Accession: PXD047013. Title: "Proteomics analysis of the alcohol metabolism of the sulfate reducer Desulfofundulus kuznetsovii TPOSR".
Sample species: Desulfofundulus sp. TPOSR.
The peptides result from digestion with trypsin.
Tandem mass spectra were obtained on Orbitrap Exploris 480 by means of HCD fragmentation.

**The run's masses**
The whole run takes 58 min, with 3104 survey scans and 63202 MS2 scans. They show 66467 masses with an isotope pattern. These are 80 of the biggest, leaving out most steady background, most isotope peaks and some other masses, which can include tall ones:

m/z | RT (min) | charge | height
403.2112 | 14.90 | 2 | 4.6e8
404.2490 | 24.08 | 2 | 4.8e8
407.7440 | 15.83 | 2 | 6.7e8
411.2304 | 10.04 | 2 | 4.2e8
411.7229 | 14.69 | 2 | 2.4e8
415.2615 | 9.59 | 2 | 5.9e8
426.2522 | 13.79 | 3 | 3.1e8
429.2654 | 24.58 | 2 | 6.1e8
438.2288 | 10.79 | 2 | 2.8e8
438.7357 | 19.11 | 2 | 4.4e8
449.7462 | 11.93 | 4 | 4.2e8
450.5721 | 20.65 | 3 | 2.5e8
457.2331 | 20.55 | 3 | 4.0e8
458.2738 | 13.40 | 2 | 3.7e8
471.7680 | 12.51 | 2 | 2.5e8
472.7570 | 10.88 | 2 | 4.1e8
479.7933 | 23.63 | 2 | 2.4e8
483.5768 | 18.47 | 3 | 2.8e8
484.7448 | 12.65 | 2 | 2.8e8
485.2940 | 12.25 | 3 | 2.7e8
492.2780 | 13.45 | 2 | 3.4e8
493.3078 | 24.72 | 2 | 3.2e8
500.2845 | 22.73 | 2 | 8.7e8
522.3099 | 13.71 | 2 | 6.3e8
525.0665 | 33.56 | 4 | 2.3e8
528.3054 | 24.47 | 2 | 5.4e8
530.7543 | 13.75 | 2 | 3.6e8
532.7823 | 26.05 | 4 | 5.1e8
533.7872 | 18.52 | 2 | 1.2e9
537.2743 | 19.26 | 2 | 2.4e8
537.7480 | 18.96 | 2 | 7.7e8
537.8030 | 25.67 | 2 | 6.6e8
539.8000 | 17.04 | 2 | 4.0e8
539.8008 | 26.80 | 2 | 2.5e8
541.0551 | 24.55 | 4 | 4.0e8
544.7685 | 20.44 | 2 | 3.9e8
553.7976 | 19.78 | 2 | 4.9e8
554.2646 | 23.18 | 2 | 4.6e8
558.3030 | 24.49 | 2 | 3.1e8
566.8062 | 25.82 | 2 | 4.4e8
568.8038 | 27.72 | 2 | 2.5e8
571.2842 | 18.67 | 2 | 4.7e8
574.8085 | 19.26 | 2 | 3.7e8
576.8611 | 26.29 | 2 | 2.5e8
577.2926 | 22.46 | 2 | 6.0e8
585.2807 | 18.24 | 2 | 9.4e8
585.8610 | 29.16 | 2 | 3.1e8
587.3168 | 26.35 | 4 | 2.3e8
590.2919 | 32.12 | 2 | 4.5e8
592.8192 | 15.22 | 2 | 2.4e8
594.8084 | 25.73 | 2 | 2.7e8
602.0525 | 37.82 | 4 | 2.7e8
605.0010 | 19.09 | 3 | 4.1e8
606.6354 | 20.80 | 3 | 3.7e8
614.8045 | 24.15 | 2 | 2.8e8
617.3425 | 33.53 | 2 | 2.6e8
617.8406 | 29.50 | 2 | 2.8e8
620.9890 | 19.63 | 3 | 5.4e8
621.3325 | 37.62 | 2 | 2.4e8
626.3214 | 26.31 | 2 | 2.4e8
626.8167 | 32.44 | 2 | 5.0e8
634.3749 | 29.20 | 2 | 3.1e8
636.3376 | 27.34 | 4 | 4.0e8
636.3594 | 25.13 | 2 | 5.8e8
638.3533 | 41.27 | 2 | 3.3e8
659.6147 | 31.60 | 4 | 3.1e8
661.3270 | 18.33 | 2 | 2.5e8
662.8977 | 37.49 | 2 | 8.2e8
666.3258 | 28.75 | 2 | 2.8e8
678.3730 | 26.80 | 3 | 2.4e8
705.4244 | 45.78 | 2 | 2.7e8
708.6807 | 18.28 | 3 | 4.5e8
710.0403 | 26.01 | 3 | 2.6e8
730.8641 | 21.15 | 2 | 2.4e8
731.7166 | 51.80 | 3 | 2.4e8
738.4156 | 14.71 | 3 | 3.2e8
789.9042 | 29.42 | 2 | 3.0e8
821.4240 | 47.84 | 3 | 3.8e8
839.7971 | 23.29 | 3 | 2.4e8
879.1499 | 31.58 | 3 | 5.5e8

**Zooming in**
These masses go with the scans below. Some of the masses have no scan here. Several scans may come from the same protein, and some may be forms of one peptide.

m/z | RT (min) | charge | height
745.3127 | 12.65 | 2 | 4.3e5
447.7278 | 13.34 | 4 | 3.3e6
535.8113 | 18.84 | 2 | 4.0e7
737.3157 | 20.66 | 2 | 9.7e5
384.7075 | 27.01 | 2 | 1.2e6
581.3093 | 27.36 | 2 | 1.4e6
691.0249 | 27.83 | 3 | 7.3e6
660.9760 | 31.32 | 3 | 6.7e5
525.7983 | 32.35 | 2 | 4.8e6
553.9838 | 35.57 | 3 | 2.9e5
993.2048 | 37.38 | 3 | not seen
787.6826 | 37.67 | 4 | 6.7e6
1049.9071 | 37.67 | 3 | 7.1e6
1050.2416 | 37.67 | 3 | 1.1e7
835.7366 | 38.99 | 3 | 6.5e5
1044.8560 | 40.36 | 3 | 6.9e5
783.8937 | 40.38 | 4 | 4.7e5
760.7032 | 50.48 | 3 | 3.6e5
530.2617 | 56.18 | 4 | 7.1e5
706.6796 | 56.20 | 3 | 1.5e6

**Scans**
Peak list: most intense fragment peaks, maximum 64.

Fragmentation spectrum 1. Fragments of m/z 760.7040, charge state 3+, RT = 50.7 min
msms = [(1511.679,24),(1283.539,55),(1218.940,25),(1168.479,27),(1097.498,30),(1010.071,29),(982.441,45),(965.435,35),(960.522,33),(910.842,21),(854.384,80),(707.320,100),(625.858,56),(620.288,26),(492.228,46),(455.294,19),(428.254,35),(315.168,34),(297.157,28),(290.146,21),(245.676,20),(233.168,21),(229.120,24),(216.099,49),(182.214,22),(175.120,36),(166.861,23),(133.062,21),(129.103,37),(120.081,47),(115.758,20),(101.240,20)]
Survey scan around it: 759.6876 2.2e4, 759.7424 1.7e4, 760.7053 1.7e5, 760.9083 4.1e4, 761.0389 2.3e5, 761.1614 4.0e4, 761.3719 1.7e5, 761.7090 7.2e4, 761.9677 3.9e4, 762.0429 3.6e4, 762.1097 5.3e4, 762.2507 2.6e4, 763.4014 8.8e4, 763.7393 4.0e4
ID: NTVLLEVEVDADQFSQAMDR, probability 0.99
Source protein: Trigger factor (tig, A0A1M6IYP4, Desulfofundulus thermosubterraneus)
Fragment assignments: 120.081 is immonium F, 175.120 is y1, 216.099 is b2, 229.120 is internal EV, 290.146 is y2, 297.157 is b3-H2O, 315.168 is b3, 428.254 is b4, 492.228 is y4, 620.288 is y5, 707.320 is y6, 854.384 is y7, 965.435 is y8-NH3, 982.441 is y8, 1283.539 is y11, 1511.679 is y13

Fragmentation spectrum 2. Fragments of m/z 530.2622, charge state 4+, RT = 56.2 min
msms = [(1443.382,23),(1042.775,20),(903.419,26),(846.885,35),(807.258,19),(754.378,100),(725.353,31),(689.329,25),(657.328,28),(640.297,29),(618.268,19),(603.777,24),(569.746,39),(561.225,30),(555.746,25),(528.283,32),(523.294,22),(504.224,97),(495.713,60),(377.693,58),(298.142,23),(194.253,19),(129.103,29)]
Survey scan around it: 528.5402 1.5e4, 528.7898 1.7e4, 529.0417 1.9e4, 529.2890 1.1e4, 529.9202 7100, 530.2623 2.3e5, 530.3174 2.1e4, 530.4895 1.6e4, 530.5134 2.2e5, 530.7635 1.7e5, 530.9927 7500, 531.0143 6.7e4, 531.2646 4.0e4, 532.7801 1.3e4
ID: QALLDEAVEMLIPEAYFK with a calcium ion in place of two protons (+37.947 Da) (unlocalised), probability 0.40
Source protein: Trigger factor (tig, A0A1M6IYP4, Desulfofundulus thermosubterraneus), if the peptide is right
Fragment assignments: 129.103 is y1-H2O, 298.142 is internal PEA, 377.693 is y6 2+, 523.294 is b5-H2O, 528.283 is y4, 640.297 is y5-NH3, 657.328 is y5, 689.329 is y11 2+, 754.378 is y6, 846.885 is y14 2+, 903.419 is y15 2+

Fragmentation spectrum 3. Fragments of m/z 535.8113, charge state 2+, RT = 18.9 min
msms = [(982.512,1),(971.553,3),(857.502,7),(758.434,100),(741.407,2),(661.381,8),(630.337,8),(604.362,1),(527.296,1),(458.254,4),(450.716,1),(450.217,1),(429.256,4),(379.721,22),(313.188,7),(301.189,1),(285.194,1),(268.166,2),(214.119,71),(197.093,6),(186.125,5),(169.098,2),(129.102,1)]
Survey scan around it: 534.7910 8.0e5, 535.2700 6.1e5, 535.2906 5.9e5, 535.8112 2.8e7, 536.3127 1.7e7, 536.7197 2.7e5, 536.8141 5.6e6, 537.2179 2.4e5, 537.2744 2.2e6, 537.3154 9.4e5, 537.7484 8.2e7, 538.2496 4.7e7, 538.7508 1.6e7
ID: VNVPGFRPGK, probability 0.99
Source protein: Trigger factor (tig, A0A1M6IYP4, Desulfofundulus thermosubterraneus)
Fragment assignments: 129.102 is y1-H2O, 186.125 is a2, 197.093 is b2-NH3, 214.119 is b2, 285.194 is a3, 301.189 is y3, 313.188 is b3, 379.721 is y7 2+, 429.256 is y8 2+, 458.254 is internal PGFR, 527.296 is precursor-NH3 2+, 604.362 is y5, 661.381 is y6, 741.407 is y7-NH3, 758.434 is y7, 857.502 is y8, 971.553 is y9

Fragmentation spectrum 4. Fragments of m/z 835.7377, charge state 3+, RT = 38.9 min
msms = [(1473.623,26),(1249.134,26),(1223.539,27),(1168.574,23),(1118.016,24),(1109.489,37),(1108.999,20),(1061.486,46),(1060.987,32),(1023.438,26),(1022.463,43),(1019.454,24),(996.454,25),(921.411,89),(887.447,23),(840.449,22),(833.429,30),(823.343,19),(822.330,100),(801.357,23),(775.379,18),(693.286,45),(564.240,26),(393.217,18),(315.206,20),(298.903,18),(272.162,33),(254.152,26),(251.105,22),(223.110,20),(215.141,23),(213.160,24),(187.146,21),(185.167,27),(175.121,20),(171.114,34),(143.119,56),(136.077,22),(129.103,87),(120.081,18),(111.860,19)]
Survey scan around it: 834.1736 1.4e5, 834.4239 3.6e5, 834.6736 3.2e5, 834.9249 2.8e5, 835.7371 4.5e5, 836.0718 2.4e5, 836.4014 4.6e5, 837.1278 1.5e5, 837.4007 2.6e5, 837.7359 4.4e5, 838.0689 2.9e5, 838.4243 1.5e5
ID: GLTLENYLKYSNSTVEEMEER, probability 0.99
Source protein: Trigger factor (tig, A0A1M6IYP4, Desulfofundulus thermosubterraneus)
Fragment assignments: 136.077 is immonium Y, 143.119 is a2, 171.114 is b2, 175.121 is y1, 187.146 is internal LT-CO, 215.141 is internal LT, 223.110 is internal YS-CO, 251.105 is internal YS, 254.152 is b3-H2O, 272.162 is b3, 564.240 is y4, 693.286 is y5, 801.357 is y13 2+, 822.330 is y6, 833.429 is b15-H2O 2+, 887.447 is b8-NH3, 921.411 is y7, 996.454 is y16 2+, 1022.463 is y8, 1060.987 is y17 2+, 1061.486 is y17 2+ isotope, 1108.999 is y18-NH3 2+, 1109.489 is y9, 1223.539 is y10, 1473.623 is y12

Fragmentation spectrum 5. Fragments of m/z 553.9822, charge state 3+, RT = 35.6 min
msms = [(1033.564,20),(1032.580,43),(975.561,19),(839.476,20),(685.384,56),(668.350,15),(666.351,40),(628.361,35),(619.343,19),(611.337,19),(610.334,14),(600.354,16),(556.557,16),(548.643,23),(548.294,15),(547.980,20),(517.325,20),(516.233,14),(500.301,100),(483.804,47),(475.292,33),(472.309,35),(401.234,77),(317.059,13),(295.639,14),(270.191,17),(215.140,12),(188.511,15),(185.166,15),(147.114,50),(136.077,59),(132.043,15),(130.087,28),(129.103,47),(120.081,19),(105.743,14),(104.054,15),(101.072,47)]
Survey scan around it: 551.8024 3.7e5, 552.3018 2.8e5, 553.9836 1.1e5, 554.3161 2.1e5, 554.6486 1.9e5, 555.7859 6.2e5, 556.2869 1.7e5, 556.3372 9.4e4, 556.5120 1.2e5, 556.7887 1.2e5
ID: RLMVQGLT(-18.01)LENYLK, probability 0.85
Source protein: Trigger factor (tig, A0A1M6IYP4, Desulfofundulus thermosubterraneus)
Fragment assignments: 101.072 is immonium Q, 104.054 is immonium M, 129.103 is y1-H2O, 130.087 is y1-NH3, 136.077 is immonium Y, 147.114 is y1, 270.191 is b2, 401.234 is b3, 472.309 is a4, 500.301 is b4, 547.980 is precursor-H2O 3+, 610.334 is b11-H2O 2+, 611.337 is b5-NH3, 619.343 is b11 2+, 628.361 is b5, 666.351 is y5, 668.350 is b6-NH3, 685.384 is b6, 975.561 is y8, 1032.580 is y9

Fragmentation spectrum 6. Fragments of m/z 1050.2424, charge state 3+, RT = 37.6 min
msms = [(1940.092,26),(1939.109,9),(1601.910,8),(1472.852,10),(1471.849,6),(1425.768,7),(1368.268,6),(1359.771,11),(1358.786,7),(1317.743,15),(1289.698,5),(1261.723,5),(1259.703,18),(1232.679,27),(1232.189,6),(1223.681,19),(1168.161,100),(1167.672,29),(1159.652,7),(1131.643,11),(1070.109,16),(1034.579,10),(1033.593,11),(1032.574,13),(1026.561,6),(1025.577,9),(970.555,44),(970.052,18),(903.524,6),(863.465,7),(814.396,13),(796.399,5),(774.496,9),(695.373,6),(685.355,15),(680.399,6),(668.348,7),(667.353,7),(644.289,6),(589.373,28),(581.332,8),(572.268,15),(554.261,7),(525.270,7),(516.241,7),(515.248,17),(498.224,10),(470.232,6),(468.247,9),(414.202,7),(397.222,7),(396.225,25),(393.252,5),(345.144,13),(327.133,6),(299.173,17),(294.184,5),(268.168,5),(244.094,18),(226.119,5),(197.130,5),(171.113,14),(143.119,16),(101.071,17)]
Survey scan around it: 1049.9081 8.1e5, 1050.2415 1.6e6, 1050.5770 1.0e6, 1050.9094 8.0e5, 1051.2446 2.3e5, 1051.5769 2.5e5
ID: AVQDTGIEPVAQPQ(+0.98)LELVQVEEGKPVVFK, probability 0.50; else AVQDTGIEPVAQ(+0.98)PQLELVQVEEGKPVVFK, probability 0.20; else AVQDTGIEPVAQPQLELVQ(+0.98)VEEGKPVVFK, probability 0.05
The fragments leave the site open.
Source protein: Trigger factor (tig, A0A1M6IYP4, Desulfofundulus thermosubterraneus), if the peptide is right
Fragment assignments, assuming the first: 101.071 is immonium Q, 143.119 is a2, 171.113 is b2, 197.130 is y3 2+, 226.119 is internal QP, 244.094 is internal QD, 268.168 is internal PVA, 294.184 is y2, 299.173 is b3, 327.133 is internal QDT-H2O, 345.144 is internal QDT, 393.252 is y3, 396.225 is internal PVAQ, 414.202 is b4, 468.247 is internal QPQ(+0.98)L, 498.224 is b5-NH3, 515.248 is b5, 554.261 is b6-H2O, 572.268 is b6, 589.373 is y5, 667.353 is b7-H2O, 685.355 is b7, 774.496 is y7, 796.399 is b8-H2O, 814.396 is b8, 903.524 is y8, 970.555 is y17 2+, 1025.577 is y18-H2O 2+, 1026.561 is y28 3+, 1032.574 is y9, 1034.579 is y18 2+, 1070.109 is y19 2+, 1131.643 is y10, 1159.652 is y21-NH3 2+, 1168.161 is y21 2+, 1223.681 is y22-H2O 2+, 1232.679 is y22 2+, 1259.703 is y11, 1317.743 is y24 2+, 1358.786 is y12, 1368.268 is y25 2+, 1425.768 is y26 2+, 1471.849 is y13, 1472.852 is y13 isotope, 1940.092 is y17

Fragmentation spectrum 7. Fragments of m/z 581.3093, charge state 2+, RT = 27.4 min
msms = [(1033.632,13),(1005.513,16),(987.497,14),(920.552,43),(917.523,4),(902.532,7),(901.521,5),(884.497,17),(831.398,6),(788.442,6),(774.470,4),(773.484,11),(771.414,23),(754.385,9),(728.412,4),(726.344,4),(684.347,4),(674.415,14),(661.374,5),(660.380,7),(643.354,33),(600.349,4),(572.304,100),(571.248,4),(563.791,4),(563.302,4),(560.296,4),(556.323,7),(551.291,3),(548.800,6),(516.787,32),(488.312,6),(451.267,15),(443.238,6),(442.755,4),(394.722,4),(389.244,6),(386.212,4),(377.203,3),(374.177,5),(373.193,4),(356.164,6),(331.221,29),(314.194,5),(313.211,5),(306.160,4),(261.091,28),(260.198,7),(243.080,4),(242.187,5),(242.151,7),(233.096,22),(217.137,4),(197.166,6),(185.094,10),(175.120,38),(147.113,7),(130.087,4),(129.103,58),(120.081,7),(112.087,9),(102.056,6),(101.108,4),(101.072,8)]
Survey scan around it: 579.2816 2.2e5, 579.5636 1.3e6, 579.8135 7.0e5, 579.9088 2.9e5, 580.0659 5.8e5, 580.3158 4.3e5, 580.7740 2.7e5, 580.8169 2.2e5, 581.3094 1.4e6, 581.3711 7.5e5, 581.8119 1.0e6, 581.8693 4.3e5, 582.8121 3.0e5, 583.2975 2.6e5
ID: EMLQSLERR, probability 0.99
Source protein: Trigger factor (tig, A0A1M6IYP4, Desulfofundulus thermosubterraneus)
Fragment assignments: 101.072 is immonium Q, 102.056 is a1, 112.087 is immonium R-NH3, 175.120 is y1, 233.096 is a2, 242.151 is internal LQ, 243.080 is b2-H2O, 261.091 is b2, 313.211 is y2-H2O, 314.194 is y2-NH3, 331.221 is y2, 356.164 is b3-H2O, 373.193 is internal MLQ, 374.177 is b3, 386.212 is y6-NH3 2+, 394.722 is y6 2+, 442.755 is y7-NH3 2+, 443.238 is y3-NH3, 451.267 is y7 2+, 516.787 is y8 2+, 556.323 is y4-NH3, 572.304 is precursor-H2O 2+, 643.354 is y5-NH3, 660.380 is y5, 684.347 is b6-H2O, 771.414 is y6-NH3, 788.442 is y6, 831.398 is b7, 884.497 is y7-NH3, 901.521 is y7, 987.497 is b8
Likely interfering peptide: KIFVSVVELK (2+, m/z 581.37): 147.113 is y1, 242.187 is b2, 260.198 is y2, 389.244 is y3, 488.312 is y4, 674.415 is y6, 773.484 is y7, 920.552 is y8, 1033.632 is y9

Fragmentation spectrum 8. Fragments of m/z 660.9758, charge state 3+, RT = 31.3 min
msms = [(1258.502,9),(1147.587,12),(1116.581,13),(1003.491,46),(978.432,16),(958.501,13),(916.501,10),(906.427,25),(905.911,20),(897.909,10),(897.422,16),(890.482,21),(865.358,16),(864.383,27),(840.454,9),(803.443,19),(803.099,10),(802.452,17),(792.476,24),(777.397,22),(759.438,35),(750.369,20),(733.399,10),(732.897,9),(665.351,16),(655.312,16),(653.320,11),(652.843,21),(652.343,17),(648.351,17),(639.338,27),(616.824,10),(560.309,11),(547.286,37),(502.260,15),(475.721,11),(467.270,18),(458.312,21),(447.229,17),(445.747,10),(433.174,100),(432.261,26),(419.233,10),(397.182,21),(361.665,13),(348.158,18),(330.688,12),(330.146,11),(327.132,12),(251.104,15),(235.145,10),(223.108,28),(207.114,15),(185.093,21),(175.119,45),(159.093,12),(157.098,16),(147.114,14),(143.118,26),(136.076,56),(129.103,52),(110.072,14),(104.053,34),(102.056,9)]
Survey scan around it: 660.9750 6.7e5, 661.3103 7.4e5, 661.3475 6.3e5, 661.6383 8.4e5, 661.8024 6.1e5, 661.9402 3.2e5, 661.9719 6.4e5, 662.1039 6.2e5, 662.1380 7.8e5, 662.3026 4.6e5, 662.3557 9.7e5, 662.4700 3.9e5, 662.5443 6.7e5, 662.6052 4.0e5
ID: AVENAQVDIPEEMIQTR, carrying a potassium ion in place of a proton (+37.956 Da) at an undetermined site, probability 0.40
Source protein: Trigger factor (tig, A0A1M6IYP4, Desulfofundulus thermosubterraneus), if the peptide is right
Fragment assignments: 102.056 is immonium E, 104.053 is immonium M, 143.118 is a2, 175.119 is y1, 648.351 is y5, 777.397 is y6, 865.358 is b8, 905.911 is y15 2+, 906.427 is y7, 978.432 is b9, 1003.491 is y8, 1116.581 is y9

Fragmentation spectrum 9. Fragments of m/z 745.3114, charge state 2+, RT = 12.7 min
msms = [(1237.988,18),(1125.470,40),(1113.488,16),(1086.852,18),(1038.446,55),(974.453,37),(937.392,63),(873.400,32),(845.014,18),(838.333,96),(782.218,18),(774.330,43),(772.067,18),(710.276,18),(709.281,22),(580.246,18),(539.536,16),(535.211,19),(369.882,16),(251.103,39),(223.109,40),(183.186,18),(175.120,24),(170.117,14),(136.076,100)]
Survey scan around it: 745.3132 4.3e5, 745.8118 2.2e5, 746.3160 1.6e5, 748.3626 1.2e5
ID: YSNSTVEEM(+15.99)EER, probability 0.99
Source protein: Trigger factor (tig, A0A1M6IYP4, Desulfofundulus thermosubterraneus)
Fragment assignments: 136.076 is immonium Y, 175.120 is y1, 223.109 is a2, 251.103 is b2, 535.211 is b5-H2O, 580.246 is y4, 709.281 is y5, 774.330 is y6-CH4SO, 838.333 is y6, 873.400 is y7-CH4SO, 937.392 is y7, 1038.446 is y8, 1125.470 is y9

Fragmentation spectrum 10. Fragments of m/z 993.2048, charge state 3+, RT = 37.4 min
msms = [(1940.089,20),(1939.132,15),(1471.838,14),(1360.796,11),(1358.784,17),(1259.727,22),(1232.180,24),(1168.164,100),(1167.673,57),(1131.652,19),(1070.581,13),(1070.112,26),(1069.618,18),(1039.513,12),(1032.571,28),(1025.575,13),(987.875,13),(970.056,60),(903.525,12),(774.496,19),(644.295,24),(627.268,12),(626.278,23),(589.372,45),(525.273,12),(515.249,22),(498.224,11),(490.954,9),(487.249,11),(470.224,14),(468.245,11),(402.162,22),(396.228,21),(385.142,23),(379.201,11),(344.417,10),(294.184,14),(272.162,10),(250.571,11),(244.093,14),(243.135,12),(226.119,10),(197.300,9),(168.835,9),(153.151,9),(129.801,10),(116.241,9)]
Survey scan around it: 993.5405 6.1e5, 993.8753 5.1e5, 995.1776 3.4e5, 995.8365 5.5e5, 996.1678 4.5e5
ID: QDTGIEPVAQPQLELVQVEEGKPVVFK, probability 0.99
Source protein: Trigger factor (tig, A0A1M6IYP4, Desulfofundulus thermosubterraneus)
Fragment assignments: 226.119 is internal QP, 243.135 is internal IE, 244.093 is b2, 272.162 is internal TGI, 294.184 is y2, 385.142 is b4-NH3, 396.228 is internal PVAQ, 402.162 is b4, 468.245 is internal PQLE, 498.224 is b5-NH3, 515.249 is b5, 589.372 is y5, 626.278 is b6-H2O, 627.268 is b6-NH3, 644.295 is b6, 774.496 is y7, 903.525 is y8, 970.056 is y17 2+, 1025.575 is y18-NH3 2+, 1032.571 is y9, 1039.513 is b10, 1069.618 is y19 2+, 1070.112 is y19 2+ isotope, 1131.652 is y10, 1167.673 is y21 2+, 1232.180 is y22 2+, 1259.727 is y11, 1358.784 is y12, 1471.838 is y13, 1939.132 is y17

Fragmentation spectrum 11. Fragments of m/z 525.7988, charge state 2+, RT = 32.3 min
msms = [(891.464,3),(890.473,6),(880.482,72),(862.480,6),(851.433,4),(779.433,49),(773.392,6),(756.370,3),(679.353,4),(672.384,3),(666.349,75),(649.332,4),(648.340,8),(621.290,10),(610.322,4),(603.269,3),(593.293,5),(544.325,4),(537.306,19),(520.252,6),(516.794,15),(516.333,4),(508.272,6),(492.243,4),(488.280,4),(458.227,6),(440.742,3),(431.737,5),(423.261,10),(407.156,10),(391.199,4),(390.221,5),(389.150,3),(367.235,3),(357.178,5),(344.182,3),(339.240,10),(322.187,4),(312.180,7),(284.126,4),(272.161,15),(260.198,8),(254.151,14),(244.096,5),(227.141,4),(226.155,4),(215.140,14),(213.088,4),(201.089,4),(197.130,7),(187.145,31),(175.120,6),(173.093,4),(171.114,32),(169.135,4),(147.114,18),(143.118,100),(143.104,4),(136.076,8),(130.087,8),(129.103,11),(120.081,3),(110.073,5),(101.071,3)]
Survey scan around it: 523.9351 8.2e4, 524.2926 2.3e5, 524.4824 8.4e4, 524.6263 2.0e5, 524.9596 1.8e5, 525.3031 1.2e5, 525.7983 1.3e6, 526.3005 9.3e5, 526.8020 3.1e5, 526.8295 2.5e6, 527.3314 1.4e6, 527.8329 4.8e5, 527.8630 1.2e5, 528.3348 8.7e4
ID: GLTLENYLK, probability 0.99
Source protein: Trigger factor (tig, A0A1M6IYP4, Desulfofundulus thermosubterraneus)
Fragment assignments: 129.103 is y1-H2O, 130.087 is y1-NH3, 136.076 is immonium Y, 143.118 is a2, 147.114 is y1, 171.114 is b2, 187.145 is internal LT-CO, 197.130 is internal LT-H2O, 215.140 is internal LT, 244.096 is internal EN, 254.151 is b3-H2O, 260.198 is y2, 272.161 is b3, 344.182 is internal TLE, 357.178 is internal LEN, 367.235 is b4-H2O, 389.150 is internal ENY-H2O, 390.221 is y6 2+, 391.199 is internal NYL, 407.156 is internal ENY, 423.261 is y3, 431.737 is y7-H2O 2+, 440.742 is y7 2+, 458.227 is internal TLEN, 488.280 is y8-H2O 2+, 516.794 is precursor-H2O 2+, 537.306 is y4, 610.322 is b6-H2O, 648.340 is y5-H2O, 666.349 is y5, 773.392 is b7-H2O, 779.433 is y6, 880.482 is y7

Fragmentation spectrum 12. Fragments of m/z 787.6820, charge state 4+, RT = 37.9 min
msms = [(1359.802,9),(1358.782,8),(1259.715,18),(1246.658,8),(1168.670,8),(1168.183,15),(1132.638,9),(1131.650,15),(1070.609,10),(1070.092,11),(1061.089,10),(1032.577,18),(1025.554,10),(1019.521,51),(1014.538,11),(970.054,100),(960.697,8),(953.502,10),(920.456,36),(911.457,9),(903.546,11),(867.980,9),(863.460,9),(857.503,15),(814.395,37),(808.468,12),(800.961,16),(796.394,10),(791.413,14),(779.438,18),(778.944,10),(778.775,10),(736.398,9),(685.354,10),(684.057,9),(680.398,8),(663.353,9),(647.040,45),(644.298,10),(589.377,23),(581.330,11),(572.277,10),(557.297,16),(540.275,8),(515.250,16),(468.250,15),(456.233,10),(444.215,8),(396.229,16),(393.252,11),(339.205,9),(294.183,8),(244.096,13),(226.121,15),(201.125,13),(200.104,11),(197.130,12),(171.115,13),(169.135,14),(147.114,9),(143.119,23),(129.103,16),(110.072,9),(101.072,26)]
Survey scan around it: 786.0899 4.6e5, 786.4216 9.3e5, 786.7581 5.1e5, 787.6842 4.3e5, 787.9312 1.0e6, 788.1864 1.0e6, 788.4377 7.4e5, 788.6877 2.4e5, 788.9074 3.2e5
Relative to scan 10, this peptide measures about 170.11 Da heavier. Recurring here: that scan's y2, y5, y9, y10, y11, y12 and y17 2+. Shifted by that mass: that scan's b4 to 572.277 (b6 here), b5 to 685.354 (b7 here), b6 to 814.395 (b8 here).
ID: AVQDTGIEPVAQPQLELVQVEEGKPVVFK, probability 0.99
Source protein: Trigger factor (tig, A0A1M6IYP4, Desulfofundulus thermosubterraneus)
Fragment assignments: 101.072 is immonium Q, 129.103 is y1-H2O, 143.119 is a2, 147.114 is y1, 171.115 is b2, 197.130 is y3 2+, 200.104 is internal AQ, 226.121 is internal QP, 244.096 is internal QD, 294.183 is y2, 339.205 is internal PQL, 393.252 is y3, 396.229 is internal PVAQ, 444.215 is internal VQDT, 468.250 is internal PQLE, 515.250 is b5, 572.277 is b6, 581.330 is internal PQLEL, 589.377 is y5, 647.040 is y17 3+, 680.398 is internal PQLELV, 685.354 is b7, 778.775 is y21 3+, 796.394 is b8-H2O, 800.961 is y14 2+, 814.395 is b8, 857.503 is y15 2+, 903.546 is y8, 911.457 is b9, 970.054 is y17 2+, 1032.577 is y9, 1061.089 is y19-NH3 2+, 1131.650 is y10, 1259.715 is y11, 1358.782 is y12

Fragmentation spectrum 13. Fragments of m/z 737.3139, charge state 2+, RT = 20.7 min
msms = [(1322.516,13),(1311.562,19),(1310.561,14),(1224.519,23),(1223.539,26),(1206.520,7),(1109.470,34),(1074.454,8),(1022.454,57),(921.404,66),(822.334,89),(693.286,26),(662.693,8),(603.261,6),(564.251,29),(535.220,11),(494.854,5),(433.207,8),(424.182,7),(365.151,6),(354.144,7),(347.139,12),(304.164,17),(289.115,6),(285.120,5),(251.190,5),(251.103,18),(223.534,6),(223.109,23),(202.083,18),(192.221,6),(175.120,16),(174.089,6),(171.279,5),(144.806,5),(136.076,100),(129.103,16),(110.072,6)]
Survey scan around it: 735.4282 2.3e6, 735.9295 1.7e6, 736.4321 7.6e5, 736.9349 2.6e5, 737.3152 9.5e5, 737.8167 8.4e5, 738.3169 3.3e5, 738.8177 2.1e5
Against scan 9, the neutral mass is about 16.00 Da lighter. Recurring here: scan 9's b2 and y1. Shifted by that mass: scan 9's y4 to 564.251, y5 to 693.286, y6 to 822.334, y7 to 921.404, y8 to 1022.454.
ID: YSNSTVEEMEER, probability 0.99
Source protein: Trigger factor (tig, A0A1M6IYP4, Desulfofundulus thermosubterraneus)
Fragment assignments: 136.076 is immonium Y, 174.089 is internal SN-CO, 175.120 is y1, 202.083 is internal SN, 223.109 is a2, 251.103 is b2, 289.115 is internal SNS, 304.164 is y2, 347.139 is b3-H2O, 365.151 is b3, 433.207 is y3, 535.220 is b5-H2O, 564.251 is y4, 603.261 is y10-H2O 2+, 693.286 is y5, 822.334 is y6, 921.404 is y7, 1022.454 is y8, 1109.470 is y9, 1206.520 is y10-NH3, 1223.539 is y10, 1310.561 is y11, 1311.562 is y11 isotope

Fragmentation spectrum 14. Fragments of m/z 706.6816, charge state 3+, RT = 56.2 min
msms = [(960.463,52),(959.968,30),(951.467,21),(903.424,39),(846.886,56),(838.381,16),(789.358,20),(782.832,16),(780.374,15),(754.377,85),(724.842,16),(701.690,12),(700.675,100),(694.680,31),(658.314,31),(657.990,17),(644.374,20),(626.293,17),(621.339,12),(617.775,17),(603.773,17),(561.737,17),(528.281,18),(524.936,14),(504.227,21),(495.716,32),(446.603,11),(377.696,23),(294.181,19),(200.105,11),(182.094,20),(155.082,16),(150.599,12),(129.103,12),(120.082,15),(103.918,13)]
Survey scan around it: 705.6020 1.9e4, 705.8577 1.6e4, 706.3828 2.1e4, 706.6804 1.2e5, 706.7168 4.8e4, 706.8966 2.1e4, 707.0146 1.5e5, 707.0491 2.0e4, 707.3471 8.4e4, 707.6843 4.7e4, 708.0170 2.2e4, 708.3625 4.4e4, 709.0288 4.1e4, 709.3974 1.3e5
ID: QALLDEAVEMLIPEAYFK with a potassium ion in place of a proton (+37.956 Da); the site is not settled, probability 0.40
Source protein: Trigger factor (tig, A0A1M6IYP4, Desulfofundulus thermosubterraneus), if the peptide is right
Fragment assignments: 120.082 is immonium F, 129.103 is y1-H2O, 182.094 is b2-H2O, 200.105 is b2, 294.181 is y2, 377.696 is y6 2+, 528.281 is y4, 700.675 is precursor-H2O 3+, 724.842 is y12 2+, 754.377 is y6, 780.374 is y13-H2O 2+, 789.358 is y13 2+, 838.381 is y14-NH3 2+, 846.886 is y14 2+, 903.424 is y15 2+, 951.467 is y16-NH3 2+, 959.968 is y16 2+, 960.463 is y16 2+ isotope

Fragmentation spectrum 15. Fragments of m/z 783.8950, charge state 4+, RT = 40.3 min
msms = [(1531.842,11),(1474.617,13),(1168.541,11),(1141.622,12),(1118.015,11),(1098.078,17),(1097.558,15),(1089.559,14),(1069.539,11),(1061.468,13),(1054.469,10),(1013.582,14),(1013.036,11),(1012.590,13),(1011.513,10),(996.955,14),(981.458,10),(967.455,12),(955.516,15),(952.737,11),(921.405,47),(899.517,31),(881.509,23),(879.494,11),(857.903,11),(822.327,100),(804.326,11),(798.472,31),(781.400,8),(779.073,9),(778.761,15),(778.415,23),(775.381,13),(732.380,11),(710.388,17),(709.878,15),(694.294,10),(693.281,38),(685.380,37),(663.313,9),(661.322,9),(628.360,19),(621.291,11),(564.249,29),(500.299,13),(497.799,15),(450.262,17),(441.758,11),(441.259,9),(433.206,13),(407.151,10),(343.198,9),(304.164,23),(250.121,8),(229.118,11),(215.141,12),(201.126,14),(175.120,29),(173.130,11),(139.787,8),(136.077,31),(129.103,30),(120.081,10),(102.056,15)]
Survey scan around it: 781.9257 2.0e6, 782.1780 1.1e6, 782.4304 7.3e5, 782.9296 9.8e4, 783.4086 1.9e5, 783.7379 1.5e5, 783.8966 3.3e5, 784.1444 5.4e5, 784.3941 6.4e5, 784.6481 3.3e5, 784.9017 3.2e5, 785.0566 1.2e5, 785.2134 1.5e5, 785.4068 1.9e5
Against scan 4, the neutral mass is about 627.36 Da heavier. The peaks in common include that scan's y1, y4, y5, y6 and y7. Shifted by that mass: scan 4's b2 to 798.472 (b7 here), b3 to 899.517 (b8 here).
ID: RLMVQGLTLENYLKYSNSTVEEMEER, probability 0.99
Source protein: Trigger factor (tig, A0A1M6IYP4, Desulfofundulus thermosubterraneus)
Fragment assignments: 102.056 is immonium E, 136.077 is immonium Y, 173.130 is internal TV-CO, 175.120 is y1, 201.126 is internal TV, 215.141 is internal LT, 229.118 is internal VE, 304.164 is y2, 343.198 is b6 2+, 433.206 is y3, 441.259 is b8-H2O 2+, 450.262 is b8 2+, 497.799 is b9-H2O 2+, 500.299 is b4, 564.249 is y4, 628.360 is b5, 685.380 is b6, 693.281 is y5, 709.878 is b12 2+, 798.472 is b7, 804.326 is y6-H2O, 822.327 is y6, 857.903 is y14 2+, 881.509 is b8-H2O, 899.517 is b8, 921.405 is y7, 955.516 is b16 2+, 1012.590 is b9, 1097.558 is b19-H2O 2+, 1098.078 is b19-NH3 2+, 1141.622 is b10, 1531.842 is b13

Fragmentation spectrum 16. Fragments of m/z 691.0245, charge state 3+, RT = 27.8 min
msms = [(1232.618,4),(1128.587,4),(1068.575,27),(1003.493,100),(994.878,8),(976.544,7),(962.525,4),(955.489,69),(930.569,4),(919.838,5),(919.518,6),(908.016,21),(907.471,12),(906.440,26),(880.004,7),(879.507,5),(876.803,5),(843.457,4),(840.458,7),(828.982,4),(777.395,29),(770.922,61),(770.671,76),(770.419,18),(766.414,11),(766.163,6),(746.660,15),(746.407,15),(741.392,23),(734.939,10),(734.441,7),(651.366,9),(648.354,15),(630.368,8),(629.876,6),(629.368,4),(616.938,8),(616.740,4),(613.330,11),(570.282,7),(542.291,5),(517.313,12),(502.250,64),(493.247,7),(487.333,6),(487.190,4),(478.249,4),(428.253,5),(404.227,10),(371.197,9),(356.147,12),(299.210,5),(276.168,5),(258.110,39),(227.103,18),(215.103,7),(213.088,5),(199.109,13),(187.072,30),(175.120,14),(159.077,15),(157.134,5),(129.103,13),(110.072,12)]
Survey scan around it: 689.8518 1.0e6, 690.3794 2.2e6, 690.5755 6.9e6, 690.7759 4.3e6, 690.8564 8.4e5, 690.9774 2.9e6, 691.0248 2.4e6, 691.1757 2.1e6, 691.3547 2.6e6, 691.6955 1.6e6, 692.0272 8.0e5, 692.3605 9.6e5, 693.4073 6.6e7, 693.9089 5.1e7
ID: KAVENAQVDIPEEMIQTR, probability 0.99
Source protein: Trigger factor (tig, A0A1M6IYP4, Desulfofundulus thermosubterraneus)
Fragment assignments: 175.120 is y1, 199.109 is internal PE-CO, 215.103 is internal VD, 227.103 is internal PE, 276.168 is y2, 299.210 is b3, 356.147 is internal PEE, 371.197 is b7 2+, 404.227 is y3, 428.253 is b4, 478.249 is b9 2+, 487.190 is internal PEEM, 493.247 is y8-H2O 2+, 502.250 is y8 2+, 517.313 is y4, 542.291 is b5, 613.330 is b6, 648.354 is y5, 741.392 is b7, 777.395 is y6, 840.458 is b8, 906.440 is y7, 955.489 is b9, 1003.493 is y8, 1068.575 is b10

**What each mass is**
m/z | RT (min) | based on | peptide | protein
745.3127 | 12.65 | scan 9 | YSNSTVEEM(+15.99)EER | tig
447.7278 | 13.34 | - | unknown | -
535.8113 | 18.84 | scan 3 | VNVPGFRPGK | tig
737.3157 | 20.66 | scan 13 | YSNSTVEEMEER | tig
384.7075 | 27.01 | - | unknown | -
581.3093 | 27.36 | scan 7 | EMLQSLERR | tig
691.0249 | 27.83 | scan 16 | KAVENAQVDIPEEMIQTR | tig
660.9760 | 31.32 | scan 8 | AVENAQVDIPEEMIQTR with a potassium ion in place of a proton (+37.956 Da); the site is not settled (only a guess) | tig, if the peptide is right
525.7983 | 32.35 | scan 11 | GLTLENYLK | tig
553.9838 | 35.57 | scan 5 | RLMVQGLT(-18.01)LENYLK | tig
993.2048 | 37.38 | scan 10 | QDTGIEPVAQPQLELVQVEEGKPVVFK | tig
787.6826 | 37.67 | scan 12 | AVQDTGIEPVAQPQLELVQVEEGKPVVFK | tig
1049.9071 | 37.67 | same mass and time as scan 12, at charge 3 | AVQDTGIEPVAQPQLELVQVEEGKPVVFK | tig
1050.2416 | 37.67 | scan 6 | AVQDTGIEPVAQPQ(+0.98)LELVQVEEGKPVVFK (only a guess) | tig, if the peptide is right
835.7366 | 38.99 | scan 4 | GLTLENYLKYSNSTVEEMEER | tig
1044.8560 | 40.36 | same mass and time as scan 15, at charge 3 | RLMVQGLTLENYLKYSNSTVEEMEER | tig
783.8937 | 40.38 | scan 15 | RLMVQGLTLENYLKYSNSTVEEMEER | tig
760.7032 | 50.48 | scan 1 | NTVLLEVEVDADQFSQAMDR | tig
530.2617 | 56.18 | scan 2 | QALLDEAVEMLIPEAYFK + a calcium ion in place of two protons (+37.947 Da) (site open) (only a guess) | tig, if the peptide is right
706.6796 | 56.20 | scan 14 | QALLDEAVEMLIPEAYFK with a potassium ion in place of a proton (+37.956 Da); the site is not settled (only a guess) | tig, if the peptide is right

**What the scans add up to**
- Scans 1, 3, 4, 5, 7, 9, 10, 11, 12, 13, 15 and 16: 11 peptides of Trigger factor (tig, A0A1M6IYP4, Desulfofundulus thermosubterraneus). These scans cover residues 11-30, 39-48, 79-107, 294-311 and 314-347 of its 438 residues. Scans 2, 6, 8 and 14 may belong here too.